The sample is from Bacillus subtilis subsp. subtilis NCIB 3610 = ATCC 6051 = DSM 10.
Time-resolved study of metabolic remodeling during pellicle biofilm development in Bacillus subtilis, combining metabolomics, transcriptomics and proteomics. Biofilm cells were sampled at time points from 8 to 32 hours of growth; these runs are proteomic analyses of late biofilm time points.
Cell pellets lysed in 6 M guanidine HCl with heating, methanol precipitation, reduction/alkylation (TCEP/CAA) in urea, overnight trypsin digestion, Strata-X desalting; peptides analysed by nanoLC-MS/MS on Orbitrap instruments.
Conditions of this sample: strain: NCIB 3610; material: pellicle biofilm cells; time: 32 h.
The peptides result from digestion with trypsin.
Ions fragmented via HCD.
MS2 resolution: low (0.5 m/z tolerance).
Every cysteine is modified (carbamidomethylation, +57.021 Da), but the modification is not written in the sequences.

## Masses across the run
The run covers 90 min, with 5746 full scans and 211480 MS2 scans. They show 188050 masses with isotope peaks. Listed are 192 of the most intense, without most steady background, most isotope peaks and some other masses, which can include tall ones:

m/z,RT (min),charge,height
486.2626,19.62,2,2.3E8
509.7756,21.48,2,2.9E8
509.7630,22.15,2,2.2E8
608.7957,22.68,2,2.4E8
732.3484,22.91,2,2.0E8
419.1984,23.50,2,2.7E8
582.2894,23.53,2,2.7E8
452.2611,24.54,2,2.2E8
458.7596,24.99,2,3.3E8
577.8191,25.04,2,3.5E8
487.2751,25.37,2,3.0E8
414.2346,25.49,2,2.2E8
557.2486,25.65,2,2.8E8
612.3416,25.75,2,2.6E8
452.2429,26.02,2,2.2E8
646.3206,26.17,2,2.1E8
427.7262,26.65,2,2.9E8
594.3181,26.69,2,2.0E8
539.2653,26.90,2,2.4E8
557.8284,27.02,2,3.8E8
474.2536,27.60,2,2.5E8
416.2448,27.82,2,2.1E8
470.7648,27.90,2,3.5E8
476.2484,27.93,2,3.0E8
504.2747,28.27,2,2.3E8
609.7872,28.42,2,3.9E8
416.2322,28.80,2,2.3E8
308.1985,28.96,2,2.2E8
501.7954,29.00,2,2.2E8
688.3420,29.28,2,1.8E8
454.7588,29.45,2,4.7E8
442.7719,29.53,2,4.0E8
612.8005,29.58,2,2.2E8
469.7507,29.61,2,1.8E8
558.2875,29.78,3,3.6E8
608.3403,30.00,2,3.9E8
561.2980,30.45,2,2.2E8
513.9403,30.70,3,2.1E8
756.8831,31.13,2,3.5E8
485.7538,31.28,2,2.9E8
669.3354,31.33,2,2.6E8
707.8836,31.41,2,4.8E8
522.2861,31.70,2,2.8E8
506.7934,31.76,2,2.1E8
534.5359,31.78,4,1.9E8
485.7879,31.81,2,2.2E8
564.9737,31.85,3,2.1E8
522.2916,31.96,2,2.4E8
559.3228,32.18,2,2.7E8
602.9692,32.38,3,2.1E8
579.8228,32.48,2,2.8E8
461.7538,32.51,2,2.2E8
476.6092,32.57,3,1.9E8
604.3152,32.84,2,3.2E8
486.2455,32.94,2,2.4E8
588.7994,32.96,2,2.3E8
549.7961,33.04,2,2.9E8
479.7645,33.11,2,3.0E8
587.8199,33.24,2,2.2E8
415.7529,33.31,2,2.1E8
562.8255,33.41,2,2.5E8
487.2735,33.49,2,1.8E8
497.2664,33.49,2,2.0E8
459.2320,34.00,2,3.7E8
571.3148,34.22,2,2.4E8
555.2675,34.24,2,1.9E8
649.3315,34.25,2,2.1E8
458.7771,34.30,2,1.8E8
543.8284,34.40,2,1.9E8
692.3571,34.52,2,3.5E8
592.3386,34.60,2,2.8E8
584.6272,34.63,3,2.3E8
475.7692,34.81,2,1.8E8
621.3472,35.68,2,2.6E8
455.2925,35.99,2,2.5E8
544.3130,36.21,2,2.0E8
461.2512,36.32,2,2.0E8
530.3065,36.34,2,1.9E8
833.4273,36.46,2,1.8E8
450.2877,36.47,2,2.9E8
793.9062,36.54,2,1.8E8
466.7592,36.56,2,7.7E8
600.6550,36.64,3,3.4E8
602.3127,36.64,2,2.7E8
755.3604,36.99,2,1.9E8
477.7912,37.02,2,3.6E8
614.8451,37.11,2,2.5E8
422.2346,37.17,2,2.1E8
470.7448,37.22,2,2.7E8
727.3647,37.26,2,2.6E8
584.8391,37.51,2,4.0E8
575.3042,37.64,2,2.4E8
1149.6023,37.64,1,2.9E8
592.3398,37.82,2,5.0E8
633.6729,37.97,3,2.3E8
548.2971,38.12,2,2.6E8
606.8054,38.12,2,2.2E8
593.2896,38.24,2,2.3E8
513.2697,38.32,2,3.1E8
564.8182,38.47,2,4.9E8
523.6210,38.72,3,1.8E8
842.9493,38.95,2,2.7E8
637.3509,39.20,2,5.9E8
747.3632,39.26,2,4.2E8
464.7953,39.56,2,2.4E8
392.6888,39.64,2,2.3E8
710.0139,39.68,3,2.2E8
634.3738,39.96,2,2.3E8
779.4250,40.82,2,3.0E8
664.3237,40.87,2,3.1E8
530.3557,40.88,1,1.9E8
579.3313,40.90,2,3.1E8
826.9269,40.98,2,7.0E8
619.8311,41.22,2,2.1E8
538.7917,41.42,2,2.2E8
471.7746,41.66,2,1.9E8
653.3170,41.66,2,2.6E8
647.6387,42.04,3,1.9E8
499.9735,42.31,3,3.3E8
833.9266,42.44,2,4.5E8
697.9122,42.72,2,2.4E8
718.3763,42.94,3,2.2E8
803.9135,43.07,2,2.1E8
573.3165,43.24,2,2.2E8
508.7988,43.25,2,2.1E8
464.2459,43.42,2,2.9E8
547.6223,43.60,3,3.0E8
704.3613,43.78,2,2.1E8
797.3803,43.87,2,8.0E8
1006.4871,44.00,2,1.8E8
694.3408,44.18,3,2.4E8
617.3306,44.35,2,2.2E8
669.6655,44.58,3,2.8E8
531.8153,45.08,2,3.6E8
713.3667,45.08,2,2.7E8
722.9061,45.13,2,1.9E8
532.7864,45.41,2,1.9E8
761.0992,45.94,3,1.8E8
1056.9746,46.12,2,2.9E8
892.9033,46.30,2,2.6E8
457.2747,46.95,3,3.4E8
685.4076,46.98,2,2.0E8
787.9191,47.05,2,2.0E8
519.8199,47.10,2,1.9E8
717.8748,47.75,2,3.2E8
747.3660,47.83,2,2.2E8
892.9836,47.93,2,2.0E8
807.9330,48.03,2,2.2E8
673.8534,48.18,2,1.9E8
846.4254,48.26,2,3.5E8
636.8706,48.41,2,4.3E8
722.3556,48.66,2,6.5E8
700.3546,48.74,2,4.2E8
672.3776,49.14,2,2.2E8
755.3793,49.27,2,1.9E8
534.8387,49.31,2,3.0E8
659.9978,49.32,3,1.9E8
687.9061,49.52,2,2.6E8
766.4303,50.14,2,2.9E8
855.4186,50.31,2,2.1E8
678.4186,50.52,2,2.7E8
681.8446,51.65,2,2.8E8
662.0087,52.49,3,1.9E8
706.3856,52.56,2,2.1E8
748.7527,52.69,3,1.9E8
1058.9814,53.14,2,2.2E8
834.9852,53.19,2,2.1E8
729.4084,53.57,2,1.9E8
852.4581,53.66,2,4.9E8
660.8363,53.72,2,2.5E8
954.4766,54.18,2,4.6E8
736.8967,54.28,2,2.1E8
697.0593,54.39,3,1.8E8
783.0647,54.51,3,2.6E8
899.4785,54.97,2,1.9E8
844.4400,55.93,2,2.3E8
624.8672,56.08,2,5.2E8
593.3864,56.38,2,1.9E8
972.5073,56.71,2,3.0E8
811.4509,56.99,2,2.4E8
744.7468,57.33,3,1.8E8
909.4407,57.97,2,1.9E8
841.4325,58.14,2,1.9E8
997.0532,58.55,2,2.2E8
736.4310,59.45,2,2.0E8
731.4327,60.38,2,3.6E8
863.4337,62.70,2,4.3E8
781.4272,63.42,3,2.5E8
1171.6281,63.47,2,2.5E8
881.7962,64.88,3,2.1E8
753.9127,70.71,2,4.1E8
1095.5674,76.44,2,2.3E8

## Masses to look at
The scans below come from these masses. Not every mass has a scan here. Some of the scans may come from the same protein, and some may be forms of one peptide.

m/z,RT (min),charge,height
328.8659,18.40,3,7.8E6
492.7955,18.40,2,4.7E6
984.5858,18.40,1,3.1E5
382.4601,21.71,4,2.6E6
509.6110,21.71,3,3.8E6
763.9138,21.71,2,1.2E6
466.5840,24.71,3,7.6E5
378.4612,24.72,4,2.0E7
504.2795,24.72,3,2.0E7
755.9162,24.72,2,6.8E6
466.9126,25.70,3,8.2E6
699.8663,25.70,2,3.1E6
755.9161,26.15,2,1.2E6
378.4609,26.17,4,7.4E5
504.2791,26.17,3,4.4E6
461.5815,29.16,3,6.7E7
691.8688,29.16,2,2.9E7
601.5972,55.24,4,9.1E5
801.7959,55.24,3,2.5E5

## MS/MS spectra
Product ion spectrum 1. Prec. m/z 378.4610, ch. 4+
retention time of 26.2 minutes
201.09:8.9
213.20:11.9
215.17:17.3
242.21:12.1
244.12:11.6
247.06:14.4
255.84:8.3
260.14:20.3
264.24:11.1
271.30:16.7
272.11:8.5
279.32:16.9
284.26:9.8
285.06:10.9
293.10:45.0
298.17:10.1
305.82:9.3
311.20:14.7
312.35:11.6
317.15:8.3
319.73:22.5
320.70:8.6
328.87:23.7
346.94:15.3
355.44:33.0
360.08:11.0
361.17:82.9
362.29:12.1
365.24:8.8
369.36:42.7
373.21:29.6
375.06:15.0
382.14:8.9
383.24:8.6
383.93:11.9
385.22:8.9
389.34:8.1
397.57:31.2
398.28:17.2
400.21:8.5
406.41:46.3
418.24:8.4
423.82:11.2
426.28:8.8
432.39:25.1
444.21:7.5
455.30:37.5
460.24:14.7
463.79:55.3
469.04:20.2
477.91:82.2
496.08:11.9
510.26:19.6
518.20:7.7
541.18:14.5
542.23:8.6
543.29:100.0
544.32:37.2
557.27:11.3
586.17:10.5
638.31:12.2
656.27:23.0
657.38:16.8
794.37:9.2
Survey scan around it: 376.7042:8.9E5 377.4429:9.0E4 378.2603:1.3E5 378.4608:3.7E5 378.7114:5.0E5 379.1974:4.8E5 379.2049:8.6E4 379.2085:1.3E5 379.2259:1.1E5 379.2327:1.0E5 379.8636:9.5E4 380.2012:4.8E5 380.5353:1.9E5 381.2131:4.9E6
Interpreted peaks:
361.17 y3
477.91 b8^2+
369.36 b6^2+
397.57 b7^2+
373.21 b3
319.73 b5^2+
260.14 y2
510.26 b4
460.24 y4
638.31 b5
242.21 b2 or y2-H2O
362.29 y3 isotope
557.27 y5
794.37 b7
255.84 b4^2+
518.20 b9-NH3^2+
Proposed peptide: KLMHQVGCPVTIK (confidence 99%)

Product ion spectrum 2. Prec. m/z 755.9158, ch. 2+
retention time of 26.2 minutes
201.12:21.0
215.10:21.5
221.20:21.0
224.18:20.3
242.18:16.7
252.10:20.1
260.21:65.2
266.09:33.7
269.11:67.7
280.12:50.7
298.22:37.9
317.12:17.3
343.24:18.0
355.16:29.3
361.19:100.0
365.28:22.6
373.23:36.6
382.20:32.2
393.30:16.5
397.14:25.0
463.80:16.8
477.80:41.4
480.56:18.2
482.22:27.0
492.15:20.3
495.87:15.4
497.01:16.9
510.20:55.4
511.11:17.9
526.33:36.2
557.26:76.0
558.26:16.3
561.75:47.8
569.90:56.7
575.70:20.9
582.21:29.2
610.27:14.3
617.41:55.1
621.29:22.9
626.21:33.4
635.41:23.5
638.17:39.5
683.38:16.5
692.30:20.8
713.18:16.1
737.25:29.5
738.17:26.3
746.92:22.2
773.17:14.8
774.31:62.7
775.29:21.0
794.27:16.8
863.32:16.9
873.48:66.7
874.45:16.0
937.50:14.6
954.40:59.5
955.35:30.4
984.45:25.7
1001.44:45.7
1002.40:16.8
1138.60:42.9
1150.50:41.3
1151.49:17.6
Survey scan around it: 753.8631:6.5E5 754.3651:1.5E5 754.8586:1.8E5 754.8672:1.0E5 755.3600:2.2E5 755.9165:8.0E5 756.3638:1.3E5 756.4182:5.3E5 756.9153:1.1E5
The same neutral mass as scan 1, at another charge and at about the same time. Shared peaks include scan 1's b3, b4, b5, b7, b8^2+, y2, y3 and y5.
Interpreted peaks:
361.19 y3
557.26 y5
873.48 y8
260.21 y2
774.31 y7
954.40 b8
569.90 y10^2+
510.20 b4
1001.44 y9
1138.60 y10
477.80 b8^2+
1150.50 b10
638.17 b5
373.23 b3
526.33 b9^2+
626.21 b11^2+ or y11-H2O^2+
955.35 b8 isotope
737.25 b6
355.16 b3-H2O
482.22 a4
984.45 y9-NH3
635.41 y11^2+
621.29 b5-NH3
746.92 prec-H2O^2+
775.29 y7 isotope
575.70 b10^2+
224.18 b2-H2O
492.15 b4-H2O or y9-H2O^2+
343.24 y3-H2O
511.11 b4 isotope
1151.49 b10 isotope
794.27 b7
1002.40 y9 isotope
242.18 b2
558.26 y5 isotope
874.45 y8 isotope
610.27 a5
Proposed peptide: KLMHQVGCPVTIK (confidence 99%)

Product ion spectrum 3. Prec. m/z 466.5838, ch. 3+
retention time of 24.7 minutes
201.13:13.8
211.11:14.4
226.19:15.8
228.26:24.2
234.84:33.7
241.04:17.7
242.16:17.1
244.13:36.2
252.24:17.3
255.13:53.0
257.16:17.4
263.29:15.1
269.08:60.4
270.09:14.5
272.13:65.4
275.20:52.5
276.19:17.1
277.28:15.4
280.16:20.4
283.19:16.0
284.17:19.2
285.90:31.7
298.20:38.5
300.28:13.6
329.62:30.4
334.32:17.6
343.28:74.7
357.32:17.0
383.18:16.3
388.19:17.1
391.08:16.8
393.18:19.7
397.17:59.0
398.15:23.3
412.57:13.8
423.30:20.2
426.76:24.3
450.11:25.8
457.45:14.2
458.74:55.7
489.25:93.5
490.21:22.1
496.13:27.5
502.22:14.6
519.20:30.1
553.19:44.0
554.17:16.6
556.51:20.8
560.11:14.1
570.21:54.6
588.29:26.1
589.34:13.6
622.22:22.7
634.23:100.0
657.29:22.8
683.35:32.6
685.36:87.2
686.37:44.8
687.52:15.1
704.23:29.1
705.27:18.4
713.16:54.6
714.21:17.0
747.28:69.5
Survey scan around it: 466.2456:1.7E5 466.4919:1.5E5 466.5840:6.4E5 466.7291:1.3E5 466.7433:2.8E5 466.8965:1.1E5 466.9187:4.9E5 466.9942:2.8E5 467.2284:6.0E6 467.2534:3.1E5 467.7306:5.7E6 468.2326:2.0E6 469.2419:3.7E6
Interpreted peaks:
634.23 y11^2+
489.25 y4
685.36 y6
343.28 y6^2+
269.08 b2
397.17 b3
713.16 b6
275.20 y2
686.37 y6 isotope
553.19 b5
496.13 b4
588.29 y5
490.21 y4 isotope
423.30 y7^2+
241.04 a2
257.16 y2-H2O
388.19 y3
357.32 b6^2+
714.21 b6 isotope
554.17 b5 isotope
589.34 y5 isotope
Proposed peptide: MHQVGCPVTIKK (confidence 99%)

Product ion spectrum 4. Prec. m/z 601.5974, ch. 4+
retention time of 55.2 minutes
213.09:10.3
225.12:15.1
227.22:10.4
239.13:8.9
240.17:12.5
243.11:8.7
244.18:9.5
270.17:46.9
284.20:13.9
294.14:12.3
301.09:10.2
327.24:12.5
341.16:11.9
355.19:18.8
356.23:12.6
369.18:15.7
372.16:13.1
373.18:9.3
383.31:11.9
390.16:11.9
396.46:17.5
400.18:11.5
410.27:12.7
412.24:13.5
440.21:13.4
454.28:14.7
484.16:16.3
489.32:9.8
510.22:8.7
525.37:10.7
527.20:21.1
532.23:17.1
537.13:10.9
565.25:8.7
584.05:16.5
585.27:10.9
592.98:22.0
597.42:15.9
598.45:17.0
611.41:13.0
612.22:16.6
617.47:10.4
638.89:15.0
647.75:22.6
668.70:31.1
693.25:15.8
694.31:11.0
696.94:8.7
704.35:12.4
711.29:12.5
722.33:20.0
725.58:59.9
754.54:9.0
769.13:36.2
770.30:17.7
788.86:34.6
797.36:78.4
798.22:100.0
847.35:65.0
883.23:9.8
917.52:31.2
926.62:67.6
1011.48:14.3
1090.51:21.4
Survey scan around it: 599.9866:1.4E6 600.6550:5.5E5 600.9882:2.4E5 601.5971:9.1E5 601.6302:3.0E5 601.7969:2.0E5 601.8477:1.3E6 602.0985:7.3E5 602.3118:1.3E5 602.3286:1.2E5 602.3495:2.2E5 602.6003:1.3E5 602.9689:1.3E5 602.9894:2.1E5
Interpreted peaks:
797.36 y14^2+
847.35 y15^2+
725.58 y12^2+
270.17 b3
769.13 y13^2+
527.20 y4
532.23 y14^3+
484.16 y12^3+
1011.48 b12 or y19^2+
440.21 b5
372.16 y3-H2O
711.29 b8
704.35 b15^2+
383.31 b4
390.16 y3
883.23 y7
244.18 y2-H2O
565.25 y15^3+
510.22 y4-NH3
696.94 y11^2+
Proposed peptide: VGLLGLGTVGSGVVK(+70.04)IIQDHQDK (confidence 85%)

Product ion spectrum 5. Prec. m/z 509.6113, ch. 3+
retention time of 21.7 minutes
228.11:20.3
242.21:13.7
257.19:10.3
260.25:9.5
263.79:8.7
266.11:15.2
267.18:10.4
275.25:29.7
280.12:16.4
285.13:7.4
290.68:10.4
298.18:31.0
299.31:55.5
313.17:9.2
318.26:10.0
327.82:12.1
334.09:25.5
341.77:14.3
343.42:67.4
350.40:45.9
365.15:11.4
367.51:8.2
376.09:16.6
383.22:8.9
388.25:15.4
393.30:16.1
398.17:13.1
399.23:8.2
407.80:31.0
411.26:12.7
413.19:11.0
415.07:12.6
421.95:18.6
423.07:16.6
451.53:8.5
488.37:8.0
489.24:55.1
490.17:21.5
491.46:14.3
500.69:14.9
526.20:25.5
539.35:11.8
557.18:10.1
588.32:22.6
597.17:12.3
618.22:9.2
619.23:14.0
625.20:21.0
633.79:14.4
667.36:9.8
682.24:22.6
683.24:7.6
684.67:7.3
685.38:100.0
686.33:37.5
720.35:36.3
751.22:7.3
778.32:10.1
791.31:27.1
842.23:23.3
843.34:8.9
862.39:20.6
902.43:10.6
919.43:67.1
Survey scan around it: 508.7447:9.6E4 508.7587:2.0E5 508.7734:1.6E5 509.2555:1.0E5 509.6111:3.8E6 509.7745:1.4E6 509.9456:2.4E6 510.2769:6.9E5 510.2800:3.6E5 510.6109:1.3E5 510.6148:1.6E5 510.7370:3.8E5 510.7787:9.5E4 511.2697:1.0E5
Against scan 3, this peptide measures about 129.08 Da heavier. Recurring here: scan 3's y2, y3, y4, y5, y6, y6^2+ and y11^2+. Moved by the same mass: scan 3's b2 to 398.17 (b3 here), b3 to 526.20 (b4 here), b4 to 625.20 (b5 here), b5 to 682.24 (b6 here), b6 to 842.23 (b7 here).
Interpreted peaks:
685.38 y6
343.42 y6^2+
489.24 y4
686.33 y6 isotope
275.25 y2
526.20 b4
842.23 b7
588.32 y5
682.24 b6
490.17 y4 isotope
625.20 b5
388.25 y3
633.79 y11^2+
341.77 b6^2+
398.17 b3
902.43 y8
313.17 b5^2+
843.34 b7 isotope
263.79 b4^2+
683.24 b6 isotope
Proposed peptide: LM(+15.99)HQVGCPVTIKK (confidence 99%)

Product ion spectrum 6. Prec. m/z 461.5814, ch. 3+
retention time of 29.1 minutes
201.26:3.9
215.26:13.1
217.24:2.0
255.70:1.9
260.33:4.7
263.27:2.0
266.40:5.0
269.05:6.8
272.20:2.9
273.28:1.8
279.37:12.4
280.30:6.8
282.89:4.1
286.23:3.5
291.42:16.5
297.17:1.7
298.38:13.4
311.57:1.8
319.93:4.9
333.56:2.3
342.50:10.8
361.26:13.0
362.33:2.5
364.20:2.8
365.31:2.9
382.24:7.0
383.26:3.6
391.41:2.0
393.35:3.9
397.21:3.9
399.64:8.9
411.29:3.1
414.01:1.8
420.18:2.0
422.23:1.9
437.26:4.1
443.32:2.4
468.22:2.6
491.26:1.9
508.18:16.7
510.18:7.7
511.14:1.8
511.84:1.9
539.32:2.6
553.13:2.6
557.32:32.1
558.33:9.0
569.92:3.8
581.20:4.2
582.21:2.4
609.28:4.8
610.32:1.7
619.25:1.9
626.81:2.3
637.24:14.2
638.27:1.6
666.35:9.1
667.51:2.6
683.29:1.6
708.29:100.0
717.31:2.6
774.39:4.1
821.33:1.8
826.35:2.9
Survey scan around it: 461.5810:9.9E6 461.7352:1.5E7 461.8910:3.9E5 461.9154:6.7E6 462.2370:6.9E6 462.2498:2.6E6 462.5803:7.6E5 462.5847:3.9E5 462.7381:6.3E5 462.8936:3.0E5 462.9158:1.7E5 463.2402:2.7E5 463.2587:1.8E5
Against scan 1, the neutral mass is about 128.09 Da lighter. The peaks in common include that scan's y2, y3 and y5. Shifted by that mass: scan 1's b4 to 382.24 (b3 here), b5 to 510.18 (b4 here), b7 to 666.35 (b6 here).
Interpreted peaks:
557.32 y5
361.26 y3
279.37 y5^2+
666.35 b6
558.33 y5 isotope
510.18 b4
382.24 b3
609.28 b5
260.33 y2
774.39 y7
437.26 y8^2+
569.92 y10^2+
826.35 b7
364.20 b3-H2O
539.32 y5-H2O
667.51 b6 isotope
717.31 y6
362.33 y3 isotope
443.32 y4-NH3
511.14 b4 isotope
610.32 b5 isotope
Proposed peptide: LMHQVGCPVTIK (confidence 99%)

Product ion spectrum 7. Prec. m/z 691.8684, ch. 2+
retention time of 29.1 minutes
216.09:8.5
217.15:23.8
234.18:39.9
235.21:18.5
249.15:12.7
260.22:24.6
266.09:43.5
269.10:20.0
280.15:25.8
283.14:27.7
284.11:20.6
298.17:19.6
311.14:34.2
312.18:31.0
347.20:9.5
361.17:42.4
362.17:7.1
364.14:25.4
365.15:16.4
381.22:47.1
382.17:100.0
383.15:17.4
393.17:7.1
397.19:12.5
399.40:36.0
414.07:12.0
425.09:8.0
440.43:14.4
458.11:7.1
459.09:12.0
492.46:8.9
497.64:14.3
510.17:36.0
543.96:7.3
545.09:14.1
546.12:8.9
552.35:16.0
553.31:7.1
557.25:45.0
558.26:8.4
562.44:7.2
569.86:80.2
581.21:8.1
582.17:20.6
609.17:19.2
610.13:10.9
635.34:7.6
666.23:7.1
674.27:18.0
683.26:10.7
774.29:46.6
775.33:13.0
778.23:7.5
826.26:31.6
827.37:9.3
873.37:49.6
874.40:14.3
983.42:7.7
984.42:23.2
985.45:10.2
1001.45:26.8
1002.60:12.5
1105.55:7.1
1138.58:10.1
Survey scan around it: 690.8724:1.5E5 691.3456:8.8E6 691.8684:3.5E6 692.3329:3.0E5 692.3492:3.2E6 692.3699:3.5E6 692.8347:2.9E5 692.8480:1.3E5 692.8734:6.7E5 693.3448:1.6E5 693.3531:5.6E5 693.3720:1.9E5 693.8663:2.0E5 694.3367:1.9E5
Same neutral mass as scan 6, at another charge and at about the same time. The peaks in common include scan 6's b5, b6, b7, y2, y3, y5, y7 and y10^2+.
Interpreted peaks:
382.17 b3
569.86 y10^2+
873.37 y8
774.29 y7
557.25 y5
361.17 y3
510.17 b4
826.26 b7
1001.45 y9
364.14 b3-H2O
260.22 y2
217.15 a2
984.42 y9-NH3
609.17 b5
383.15 b3 isotope
874.40 y8 isotope
775.33 y7 isotope
1002.60 y9 isotope
985.45 y9-NH3 isotope
1138.58 y10
827.37 b7 isotope
558.26 y5 isotope
581.21 a5
983.42 y9-H2O
635.34 y11^2+
562.44 b10^2+
362.17 y3 isotope
1105.55 b10-H2O
666.23 b6
Proposed peptide: LMHQVGCPVTIK (confidence 99%)

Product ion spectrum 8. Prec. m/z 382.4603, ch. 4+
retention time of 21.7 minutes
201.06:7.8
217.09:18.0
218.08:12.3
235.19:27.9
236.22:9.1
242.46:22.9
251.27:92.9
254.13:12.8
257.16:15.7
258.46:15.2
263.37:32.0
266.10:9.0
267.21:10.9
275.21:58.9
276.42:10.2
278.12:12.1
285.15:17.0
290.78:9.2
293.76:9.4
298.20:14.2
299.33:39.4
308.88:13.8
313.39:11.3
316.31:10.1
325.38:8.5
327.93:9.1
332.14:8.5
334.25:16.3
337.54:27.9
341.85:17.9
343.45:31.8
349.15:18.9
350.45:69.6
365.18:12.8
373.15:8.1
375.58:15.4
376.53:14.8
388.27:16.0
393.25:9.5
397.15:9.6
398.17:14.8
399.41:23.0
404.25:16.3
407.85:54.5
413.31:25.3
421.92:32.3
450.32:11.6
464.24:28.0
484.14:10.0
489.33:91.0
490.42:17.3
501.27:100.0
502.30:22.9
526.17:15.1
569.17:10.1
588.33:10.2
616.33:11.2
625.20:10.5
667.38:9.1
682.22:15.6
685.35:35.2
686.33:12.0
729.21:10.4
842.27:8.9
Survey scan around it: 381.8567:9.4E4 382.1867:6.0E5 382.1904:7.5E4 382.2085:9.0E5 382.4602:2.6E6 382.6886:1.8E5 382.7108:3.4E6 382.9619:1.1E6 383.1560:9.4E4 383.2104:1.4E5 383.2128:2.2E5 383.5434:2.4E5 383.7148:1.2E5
Same neutral mass as scan 5, at another charge and at about the same time. Recurring here: that scan's b6^2+, b7, y2, y3, y4, y5, y6 and y6^2+.
Interpreted peaks:
501.27 y9^2+
489.33 y4
275.21 y2
685.35 y6
421.92 b7^2+
343.45 y6^2+
341.85 b6^2+
490.42 y4 isotope
388.27 y3
257.16 y2-H2O
526.17 b4
398.17 b3
686.33 y6 isotope
313.39 b5^2+
588.33 y5
842.27 b7
Proposed peptide: LM(+15.99)HQVGCPVTIKK (confidence 99%)

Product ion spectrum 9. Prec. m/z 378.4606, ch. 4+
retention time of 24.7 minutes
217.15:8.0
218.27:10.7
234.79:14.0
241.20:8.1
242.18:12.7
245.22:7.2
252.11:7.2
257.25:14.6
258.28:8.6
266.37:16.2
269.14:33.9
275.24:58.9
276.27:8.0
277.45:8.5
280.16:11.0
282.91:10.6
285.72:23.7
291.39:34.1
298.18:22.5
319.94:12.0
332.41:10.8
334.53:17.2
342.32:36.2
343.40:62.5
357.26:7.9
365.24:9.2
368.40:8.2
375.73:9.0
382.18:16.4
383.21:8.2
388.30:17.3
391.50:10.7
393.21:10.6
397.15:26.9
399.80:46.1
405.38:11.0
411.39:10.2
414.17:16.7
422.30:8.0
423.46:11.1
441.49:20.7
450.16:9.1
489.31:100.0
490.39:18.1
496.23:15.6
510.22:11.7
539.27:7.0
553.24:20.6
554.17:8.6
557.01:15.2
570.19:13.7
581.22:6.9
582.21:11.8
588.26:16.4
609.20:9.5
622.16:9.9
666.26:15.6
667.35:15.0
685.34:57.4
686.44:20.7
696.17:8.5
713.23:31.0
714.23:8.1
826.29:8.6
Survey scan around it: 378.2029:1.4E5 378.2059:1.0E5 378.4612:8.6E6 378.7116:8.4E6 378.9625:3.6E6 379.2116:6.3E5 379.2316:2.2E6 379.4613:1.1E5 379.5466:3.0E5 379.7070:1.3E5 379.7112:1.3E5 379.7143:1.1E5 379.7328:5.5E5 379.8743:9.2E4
Compared with scan 5, this peptide measures about 16.00 Da lighter. Recurring here: scan 5's y2, y3, y4, y5, y6 and y6^2+. Moved by the same mass: that scan's b3 to 382.18, b4 to 510.22, b5 to 609.20, b6 to 666.26, b7 to 826.29.
Interpreted peaks:
489.31 y4
343.40 y6^2+
275.24 y2
685.34 y6
686.44 y6 isotope
490.39 y4 isotope
388.30 y3
382.18 b3
588.26 y5
666.26 b6
510.22 b4
423.46 y7^2+
609.20 b5
826.29 b7
217.15 a2
581.22 a5
Proposed peptide: LMHQVGCPVTIKK (confidence 99%)

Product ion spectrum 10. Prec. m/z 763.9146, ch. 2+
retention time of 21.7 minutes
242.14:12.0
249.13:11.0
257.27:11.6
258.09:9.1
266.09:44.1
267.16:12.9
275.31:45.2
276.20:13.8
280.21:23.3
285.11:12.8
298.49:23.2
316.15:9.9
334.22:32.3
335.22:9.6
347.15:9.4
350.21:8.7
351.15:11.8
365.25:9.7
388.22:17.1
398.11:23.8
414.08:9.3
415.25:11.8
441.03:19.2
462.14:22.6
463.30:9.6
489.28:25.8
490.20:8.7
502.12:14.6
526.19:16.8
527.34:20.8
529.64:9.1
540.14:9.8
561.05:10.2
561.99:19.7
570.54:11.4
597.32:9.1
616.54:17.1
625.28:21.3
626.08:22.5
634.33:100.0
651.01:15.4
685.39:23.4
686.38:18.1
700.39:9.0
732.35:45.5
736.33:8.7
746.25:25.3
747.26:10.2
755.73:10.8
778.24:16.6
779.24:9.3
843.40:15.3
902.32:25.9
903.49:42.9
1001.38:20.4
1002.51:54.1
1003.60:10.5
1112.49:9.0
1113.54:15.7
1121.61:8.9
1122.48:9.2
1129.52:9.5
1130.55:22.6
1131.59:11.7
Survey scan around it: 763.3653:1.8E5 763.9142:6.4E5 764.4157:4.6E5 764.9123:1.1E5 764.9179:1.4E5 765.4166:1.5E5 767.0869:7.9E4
Same neutral mass as scan 8, in a different charge state and at about the same time. Shared peaks include scan 8's b3, b4, y2, y3, y4 and y6.
Interpreted peaks:
634.33 y11^2+
275.31 y2
334.22 y6-H2O^2+
902.32 y8
489.28 y4
398.11 b3
685.39 y6
625.28 b5
1001.38 y9
388.22 y3
526.19 b4
1129.52 y10
1122.48 b10-NH3
597.32 a5
490.20 y4 isotope
Proposed peptide: LM(+15.99)HQVGCPVTIKK (confidence 99%)

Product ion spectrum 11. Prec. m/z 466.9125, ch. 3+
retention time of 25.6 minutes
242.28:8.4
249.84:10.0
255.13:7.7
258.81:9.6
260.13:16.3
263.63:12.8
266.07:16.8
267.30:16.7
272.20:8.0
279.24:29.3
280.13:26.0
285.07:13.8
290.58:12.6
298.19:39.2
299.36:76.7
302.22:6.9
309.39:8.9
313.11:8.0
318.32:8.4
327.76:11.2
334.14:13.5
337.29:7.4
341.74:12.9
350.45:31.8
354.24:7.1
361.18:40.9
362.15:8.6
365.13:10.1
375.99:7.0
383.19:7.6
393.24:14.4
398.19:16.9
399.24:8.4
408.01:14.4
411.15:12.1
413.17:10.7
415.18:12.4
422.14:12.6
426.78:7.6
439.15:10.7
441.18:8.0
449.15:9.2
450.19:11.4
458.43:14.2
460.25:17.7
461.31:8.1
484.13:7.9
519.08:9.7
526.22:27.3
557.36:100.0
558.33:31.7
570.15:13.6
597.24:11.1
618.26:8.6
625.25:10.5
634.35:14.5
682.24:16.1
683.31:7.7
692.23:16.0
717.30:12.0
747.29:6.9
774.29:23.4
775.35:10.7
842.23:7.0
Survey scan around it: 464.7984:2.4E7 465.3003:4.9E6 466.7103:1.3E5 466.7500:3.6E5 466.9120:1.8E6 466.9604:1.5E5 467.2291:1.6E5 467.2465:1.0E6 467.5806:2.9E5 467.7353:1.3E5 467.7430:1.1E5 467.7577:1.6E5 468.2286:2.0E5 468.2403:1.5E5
Compared with scan 6, this peptide measures about 15.99 Da heavier. The peaks in common include scan 6's y2, y3, y5, y5^2+, y6 and y7. Shifted by that mass: scan 6's b3 to 398.19, b4 to 526.22, b5 to 625.25, b6 to 682.24, b7 to 842.23.
Interpreted peaks:
557.36 y5
361.18 y3
558.33 y5 isotope
279.24 y5^2+
526.22 b4
774.29 y7
460.25 y4
398.19 b3
260.13 y2
682.24 b6
570.15 b10^2+ or y10^2+
341.74 b6^2+
263.63 b4^2+
422.14 b7^2+
717.30 y6
597.24 a5
775.35 y7 isotope
625.25 b5
362.15 y3 isotope
313.11 b5^2+
683.31 b6 isotope
842.23 b7
Proposed peptide: LM(+15.99)HQVGCPVTIK (confidence 99%)

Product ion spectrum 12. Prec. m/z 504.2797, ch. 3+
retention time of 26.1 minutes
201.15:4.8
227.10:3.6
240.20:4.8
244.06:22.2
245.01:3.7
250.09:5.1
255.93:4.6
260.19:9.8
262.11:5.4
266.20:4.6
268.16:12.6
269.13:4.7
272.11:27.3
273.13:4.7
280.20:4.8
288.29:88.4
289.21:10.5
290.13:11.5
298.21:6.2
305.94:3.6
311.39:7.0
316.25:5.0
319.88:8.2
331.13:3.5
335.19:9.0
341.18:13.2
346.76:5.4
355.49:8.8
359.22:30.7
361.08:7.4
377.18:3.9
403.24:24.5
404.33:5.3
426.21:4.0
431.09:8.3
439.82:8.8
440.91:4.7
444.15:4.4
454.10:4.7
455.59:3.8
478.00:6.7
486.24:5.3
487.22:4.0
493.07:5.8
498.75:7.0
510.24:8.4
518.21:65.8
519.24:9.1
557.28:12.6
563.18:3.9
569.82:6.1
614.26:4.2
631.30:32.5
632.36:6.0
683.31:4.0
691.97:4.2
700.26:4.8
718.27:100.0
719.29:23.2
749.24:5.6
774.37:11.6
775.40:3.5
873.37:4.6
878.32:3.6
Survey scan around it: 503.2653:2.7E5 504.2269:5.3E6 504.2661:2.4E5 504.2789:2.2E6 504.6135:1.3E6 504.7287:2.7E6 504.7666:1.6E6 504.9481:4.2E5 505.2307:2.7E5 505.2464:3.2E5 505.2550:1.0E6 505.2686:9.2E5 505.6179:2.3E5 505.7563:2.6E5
Same neutral mass as scan 2, at another charge and at about the same time. Recurring here: scan 2's b4, y2, y5, y7, y8 and y10^2+.
Interpreted peaks:
359.22 y6^2+
557.28 y5
774.37 y7
260.19 y2
510.24 b4
319.88 b5^2+
569.82 y10^2+
873.37 y8
691.97 y12^2+
775.40 y7 isotope
Proposed peptide: KLMHQVGCPVTIK (confidence 99%)

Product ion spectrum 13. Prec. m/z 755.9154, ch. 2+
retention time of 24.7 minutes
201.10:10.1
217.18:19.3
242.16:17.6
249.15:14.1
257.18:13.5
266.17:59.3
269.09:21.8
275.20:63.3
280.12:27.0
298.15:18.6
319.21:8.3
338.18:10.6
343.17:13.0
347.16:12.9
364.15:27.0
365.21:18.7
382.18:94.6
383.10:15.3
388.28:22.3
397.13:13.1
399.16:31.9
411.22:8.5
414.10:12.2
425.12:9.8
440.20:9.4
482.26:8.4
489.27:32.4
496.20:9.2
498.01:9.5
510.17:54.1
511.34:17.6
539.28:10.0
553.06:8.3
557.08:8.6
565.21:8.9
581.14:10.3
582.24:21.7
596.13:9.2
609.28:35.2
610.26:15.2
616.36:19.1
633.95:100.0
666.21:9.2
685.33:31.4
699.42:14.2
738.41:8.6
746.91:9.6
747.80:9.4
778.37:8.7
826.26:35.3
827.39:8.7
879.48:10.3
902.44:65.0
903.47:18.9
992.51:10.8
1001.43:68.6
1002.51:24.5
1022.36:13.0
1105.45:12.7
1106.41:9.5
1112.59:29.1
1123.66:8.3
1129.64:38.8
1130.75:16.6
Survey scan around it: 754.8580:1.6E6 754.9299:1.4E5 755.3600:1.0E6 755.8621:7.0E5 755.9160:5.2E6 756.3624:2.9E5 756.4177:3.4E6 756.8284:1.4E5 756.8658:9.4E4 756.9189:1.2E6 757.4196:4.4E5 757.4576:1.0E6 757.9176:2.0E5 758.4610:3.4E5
Same neutral mass as scan 9, at another charge and at about the same time. The peaks in common include scan 9's b5, b6, b7, y2, y3, y4, y6 and y6^2+.
Interpreted peaks:
633.95 y11^2+
382.18 b3
1001.43 y9
902.44 y8
275.20 y2
510.17 b4
1129.64 y10
826.26 b7
609.28 b5
489.27 y4
685.33 y6
1112.59 y10-NH3
364.15 b3-H2O
1002.51 y9 isotope
388.28 y3
217.18 a2
903.47 y8 isotope
511.34 b4 isotope
1130.75 y10 isotope
383.10 b3 isotope
610.26 b5 isotope
699.42 y12^2+
257.18 y2-H2O
343.17 y6^2+
1022.36 b9
1105.45 b10-H2O
746.91 prec-H2O^2+
666.21 b6
565.21 y10^2+
827.39 b7 isotope
482.26 a4
1123.66 b10
Proposed peptide: LMHQVGCPVTIKK (confidence 99%)

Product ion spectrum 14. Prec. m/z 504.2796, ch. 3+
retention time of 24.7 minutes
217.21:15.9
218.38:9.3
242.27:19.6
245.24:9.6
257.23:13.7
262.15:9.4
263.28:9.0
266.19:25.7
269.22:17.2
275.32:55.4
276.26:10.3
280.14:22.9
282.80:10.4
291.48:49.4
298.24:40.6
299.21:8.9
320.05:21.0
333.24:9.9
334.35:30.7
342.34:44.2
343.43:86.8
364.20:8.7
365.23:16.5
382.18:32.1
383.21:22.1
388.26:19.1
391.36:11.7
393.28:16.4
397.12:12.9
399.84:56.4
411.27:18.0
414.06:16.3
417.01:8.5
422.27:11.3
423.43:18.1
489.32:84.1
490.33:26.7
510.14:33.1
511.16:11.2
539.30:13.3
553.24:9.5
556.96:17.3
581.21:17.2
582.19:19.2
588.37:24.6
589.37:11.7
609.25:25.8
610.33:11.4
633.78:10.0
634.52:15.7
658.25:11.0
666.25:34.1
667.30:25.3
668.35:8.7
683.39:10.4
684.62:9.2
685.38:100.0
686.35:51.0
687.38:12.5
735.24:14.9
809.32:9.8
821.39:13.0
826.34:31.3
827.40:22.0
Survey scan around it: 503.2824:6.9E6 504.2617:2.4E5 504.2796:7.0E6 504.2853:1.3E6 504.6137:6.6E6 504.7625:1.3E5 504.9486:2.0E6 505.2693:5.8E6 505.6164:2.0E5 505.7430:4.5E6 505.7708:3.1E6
Same neutral mass as scan 13, in a different charge state and at about the same time. Recurring here: scan 13's b6, b7, y2, y3, y4, y6, y6^2+ and y11^2+.
Interpreted peaks:
685.38 y6
343.43 y6^2+
489.32 y4
275.32 y2
686.35 y6 isotope
666.25 b6
510.14 b4
382.18 b3
826.34 b7
490.33 y4 isotope
609.25 b5
588.37 y5
388.26 y3
423.43 y7^2+
589.37 y5 isotope
610.33 b5 isotope
511.16 b4 isotope
633.78 y11^2+
245.24 y4^2+ or b2
Proposed peptide: LMHQVGCPVTIKK (confidence 99%)

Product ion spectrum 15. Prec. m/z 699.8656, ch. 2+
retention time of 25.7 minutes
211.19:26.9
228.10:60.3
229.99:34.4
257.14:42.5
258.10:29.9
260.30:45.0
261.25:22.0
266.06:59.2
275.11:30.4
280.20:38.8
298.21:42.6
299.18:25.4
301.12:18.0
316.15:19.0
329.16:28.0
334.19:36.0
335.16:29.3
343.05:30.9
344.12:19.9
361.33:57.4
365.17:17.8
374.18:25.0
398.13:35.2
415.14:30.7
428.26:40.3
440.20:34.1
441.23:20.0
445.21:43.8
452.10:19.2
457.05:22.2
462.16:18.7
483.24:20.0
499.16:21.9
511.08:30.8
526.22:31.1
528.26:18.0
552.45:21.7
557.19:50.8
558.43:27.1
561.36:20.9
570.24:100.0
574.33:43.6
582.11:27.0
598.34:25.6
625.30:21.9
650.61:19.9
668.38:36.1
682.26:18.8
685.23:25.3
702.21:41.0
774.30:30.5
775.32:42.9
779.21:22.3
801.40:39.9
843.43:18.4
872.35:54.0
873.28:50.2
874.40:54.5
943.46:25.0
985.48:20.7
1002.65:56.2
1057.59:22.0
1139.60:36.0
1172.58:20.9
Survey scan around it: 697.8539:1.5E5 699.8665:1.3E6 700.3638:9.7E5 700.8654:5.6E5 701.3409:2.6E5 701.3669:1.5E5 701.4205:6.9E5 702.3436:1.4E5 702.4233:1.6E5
Same neutral mass as scan 11, in a different charge state and at about the same time. Recurring here: that scan's b3, b4, b5, b6, y2, y3, y5 and y7.
Interpreted peaks:
570.24 y10^2+ or b10^2+
361.33 y3
557.19 y5
260.30 y2
1139.60 b10
398.13 b3
526.22 b4
774.30 y7
625.30 b5
682.26 b6
Proposed peptide: LM(+15.99)HQVGCPVTIK (confidence 99%)

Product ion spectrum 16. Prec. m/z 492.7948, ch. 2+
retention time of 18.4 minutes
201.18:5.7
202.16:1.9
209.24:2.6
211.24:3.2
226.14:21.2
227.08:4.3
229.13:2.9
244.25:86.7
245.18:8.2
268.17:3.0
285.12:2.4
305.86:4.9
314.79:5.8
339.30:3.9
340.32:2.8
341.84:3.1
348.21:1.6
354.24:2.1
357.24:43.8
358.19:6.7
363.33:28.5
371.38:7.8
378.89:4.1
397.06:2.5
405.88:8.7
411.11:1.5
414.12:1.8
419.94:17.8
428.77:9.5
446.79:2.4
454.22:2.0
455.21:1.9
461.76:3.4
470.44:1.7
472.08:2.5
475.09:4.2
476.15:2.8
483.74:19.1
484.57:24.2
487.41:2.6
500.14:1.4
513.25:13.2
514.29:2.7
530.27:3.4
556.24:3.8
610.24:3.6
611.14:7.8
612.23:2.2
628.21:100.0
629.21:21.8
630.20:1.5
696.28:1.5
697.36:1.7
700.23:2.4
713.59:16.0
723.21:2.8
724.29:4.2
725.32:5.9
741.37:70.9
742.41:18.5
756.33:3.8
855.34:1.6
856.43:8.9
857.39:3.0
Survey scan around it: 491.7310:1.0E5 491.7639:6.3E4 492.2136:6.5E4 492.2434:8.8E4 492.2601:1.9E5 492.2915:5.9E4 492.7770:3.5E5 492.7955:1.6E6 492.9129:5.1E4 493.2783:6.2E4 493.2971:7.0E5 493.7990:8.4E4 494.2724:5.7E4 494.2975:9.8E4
Interpreted peaks:
628.21 b5
244.25 y2
741.37 b6
357.24 y3
484.57 prec-NH3^2+
629.21 b5 isotope
226.14 y2-H2O
483.74 prec-H2O^2+
742.41 b6 isotope
419.94 b7^2+ or y7-H2O^2+
513.25 b4
428.77 y7^2+
856.43 y7
358.19 y3 isotope
724.29 b6-NH3
610.24 b5-H2O
268.17 b2-NH3
857.39 y7 isotope
514.29 b4 isotope
285.12 b2
454.22 y4-H2O
Proposed peptide: KREVDLPK (confidence 99%)

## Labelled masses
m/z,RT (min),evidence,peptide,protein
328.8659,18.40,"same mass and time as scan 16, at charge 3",KREVDLPK,hom
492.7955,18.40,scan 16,KREVDLPK,hom
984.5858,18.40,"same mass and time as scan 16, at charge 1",KREVDLPK,hom
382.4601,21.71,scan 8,LM(+15.99)HQVGCPVTIKK,hom
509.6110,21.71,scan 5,LM(+15.99)HQVGCPVTIKK,hom
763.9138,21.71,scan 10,LM(+15.99)HQVGCPVTIKK,hom
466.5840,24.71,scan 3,MHQVGCPVTIKK,hom
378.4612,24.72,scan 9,LMHQVGCPVTIKK,hom
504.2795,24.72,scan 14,LMHQVGCPVTIKK,hom
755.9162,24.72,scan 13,LMHQVGCPVTIKK,hom
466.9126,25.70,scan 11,LM(+15.99)HQVGCPVTIK,hom
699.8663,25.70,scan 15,LM(+15.99)HQVGCPVTIK,hom
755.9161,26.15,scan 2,KLMHQVGCPVTIK,hom
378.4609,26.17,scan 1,KLMHQVGCPVTIK,hom
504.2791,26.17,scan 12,KLMHQVGCPVTIK,hom
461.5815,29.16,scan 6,LMHQVGCPVTIK,hom
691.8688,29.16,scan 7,LMHQVGCPVTIK,hom
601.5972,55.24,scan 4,VGLLGLGTVGSGVVK(+70.04)IIQDHQDK,hom
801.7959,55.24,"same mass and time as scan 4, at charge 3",VGLLGLGTVGSGVVK(+70.04)IIQDHQDK,hom

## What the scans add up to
- Scans 1, 2, 3, 4, 5, 6, 7, 8, 9, 10, 11, 12, 13, 14, 15 and 16: 6 peptides of Homoserine dehydrogenase (hom, P19582). These scans cover residues 6-41 and 50-57 of its 433 residues.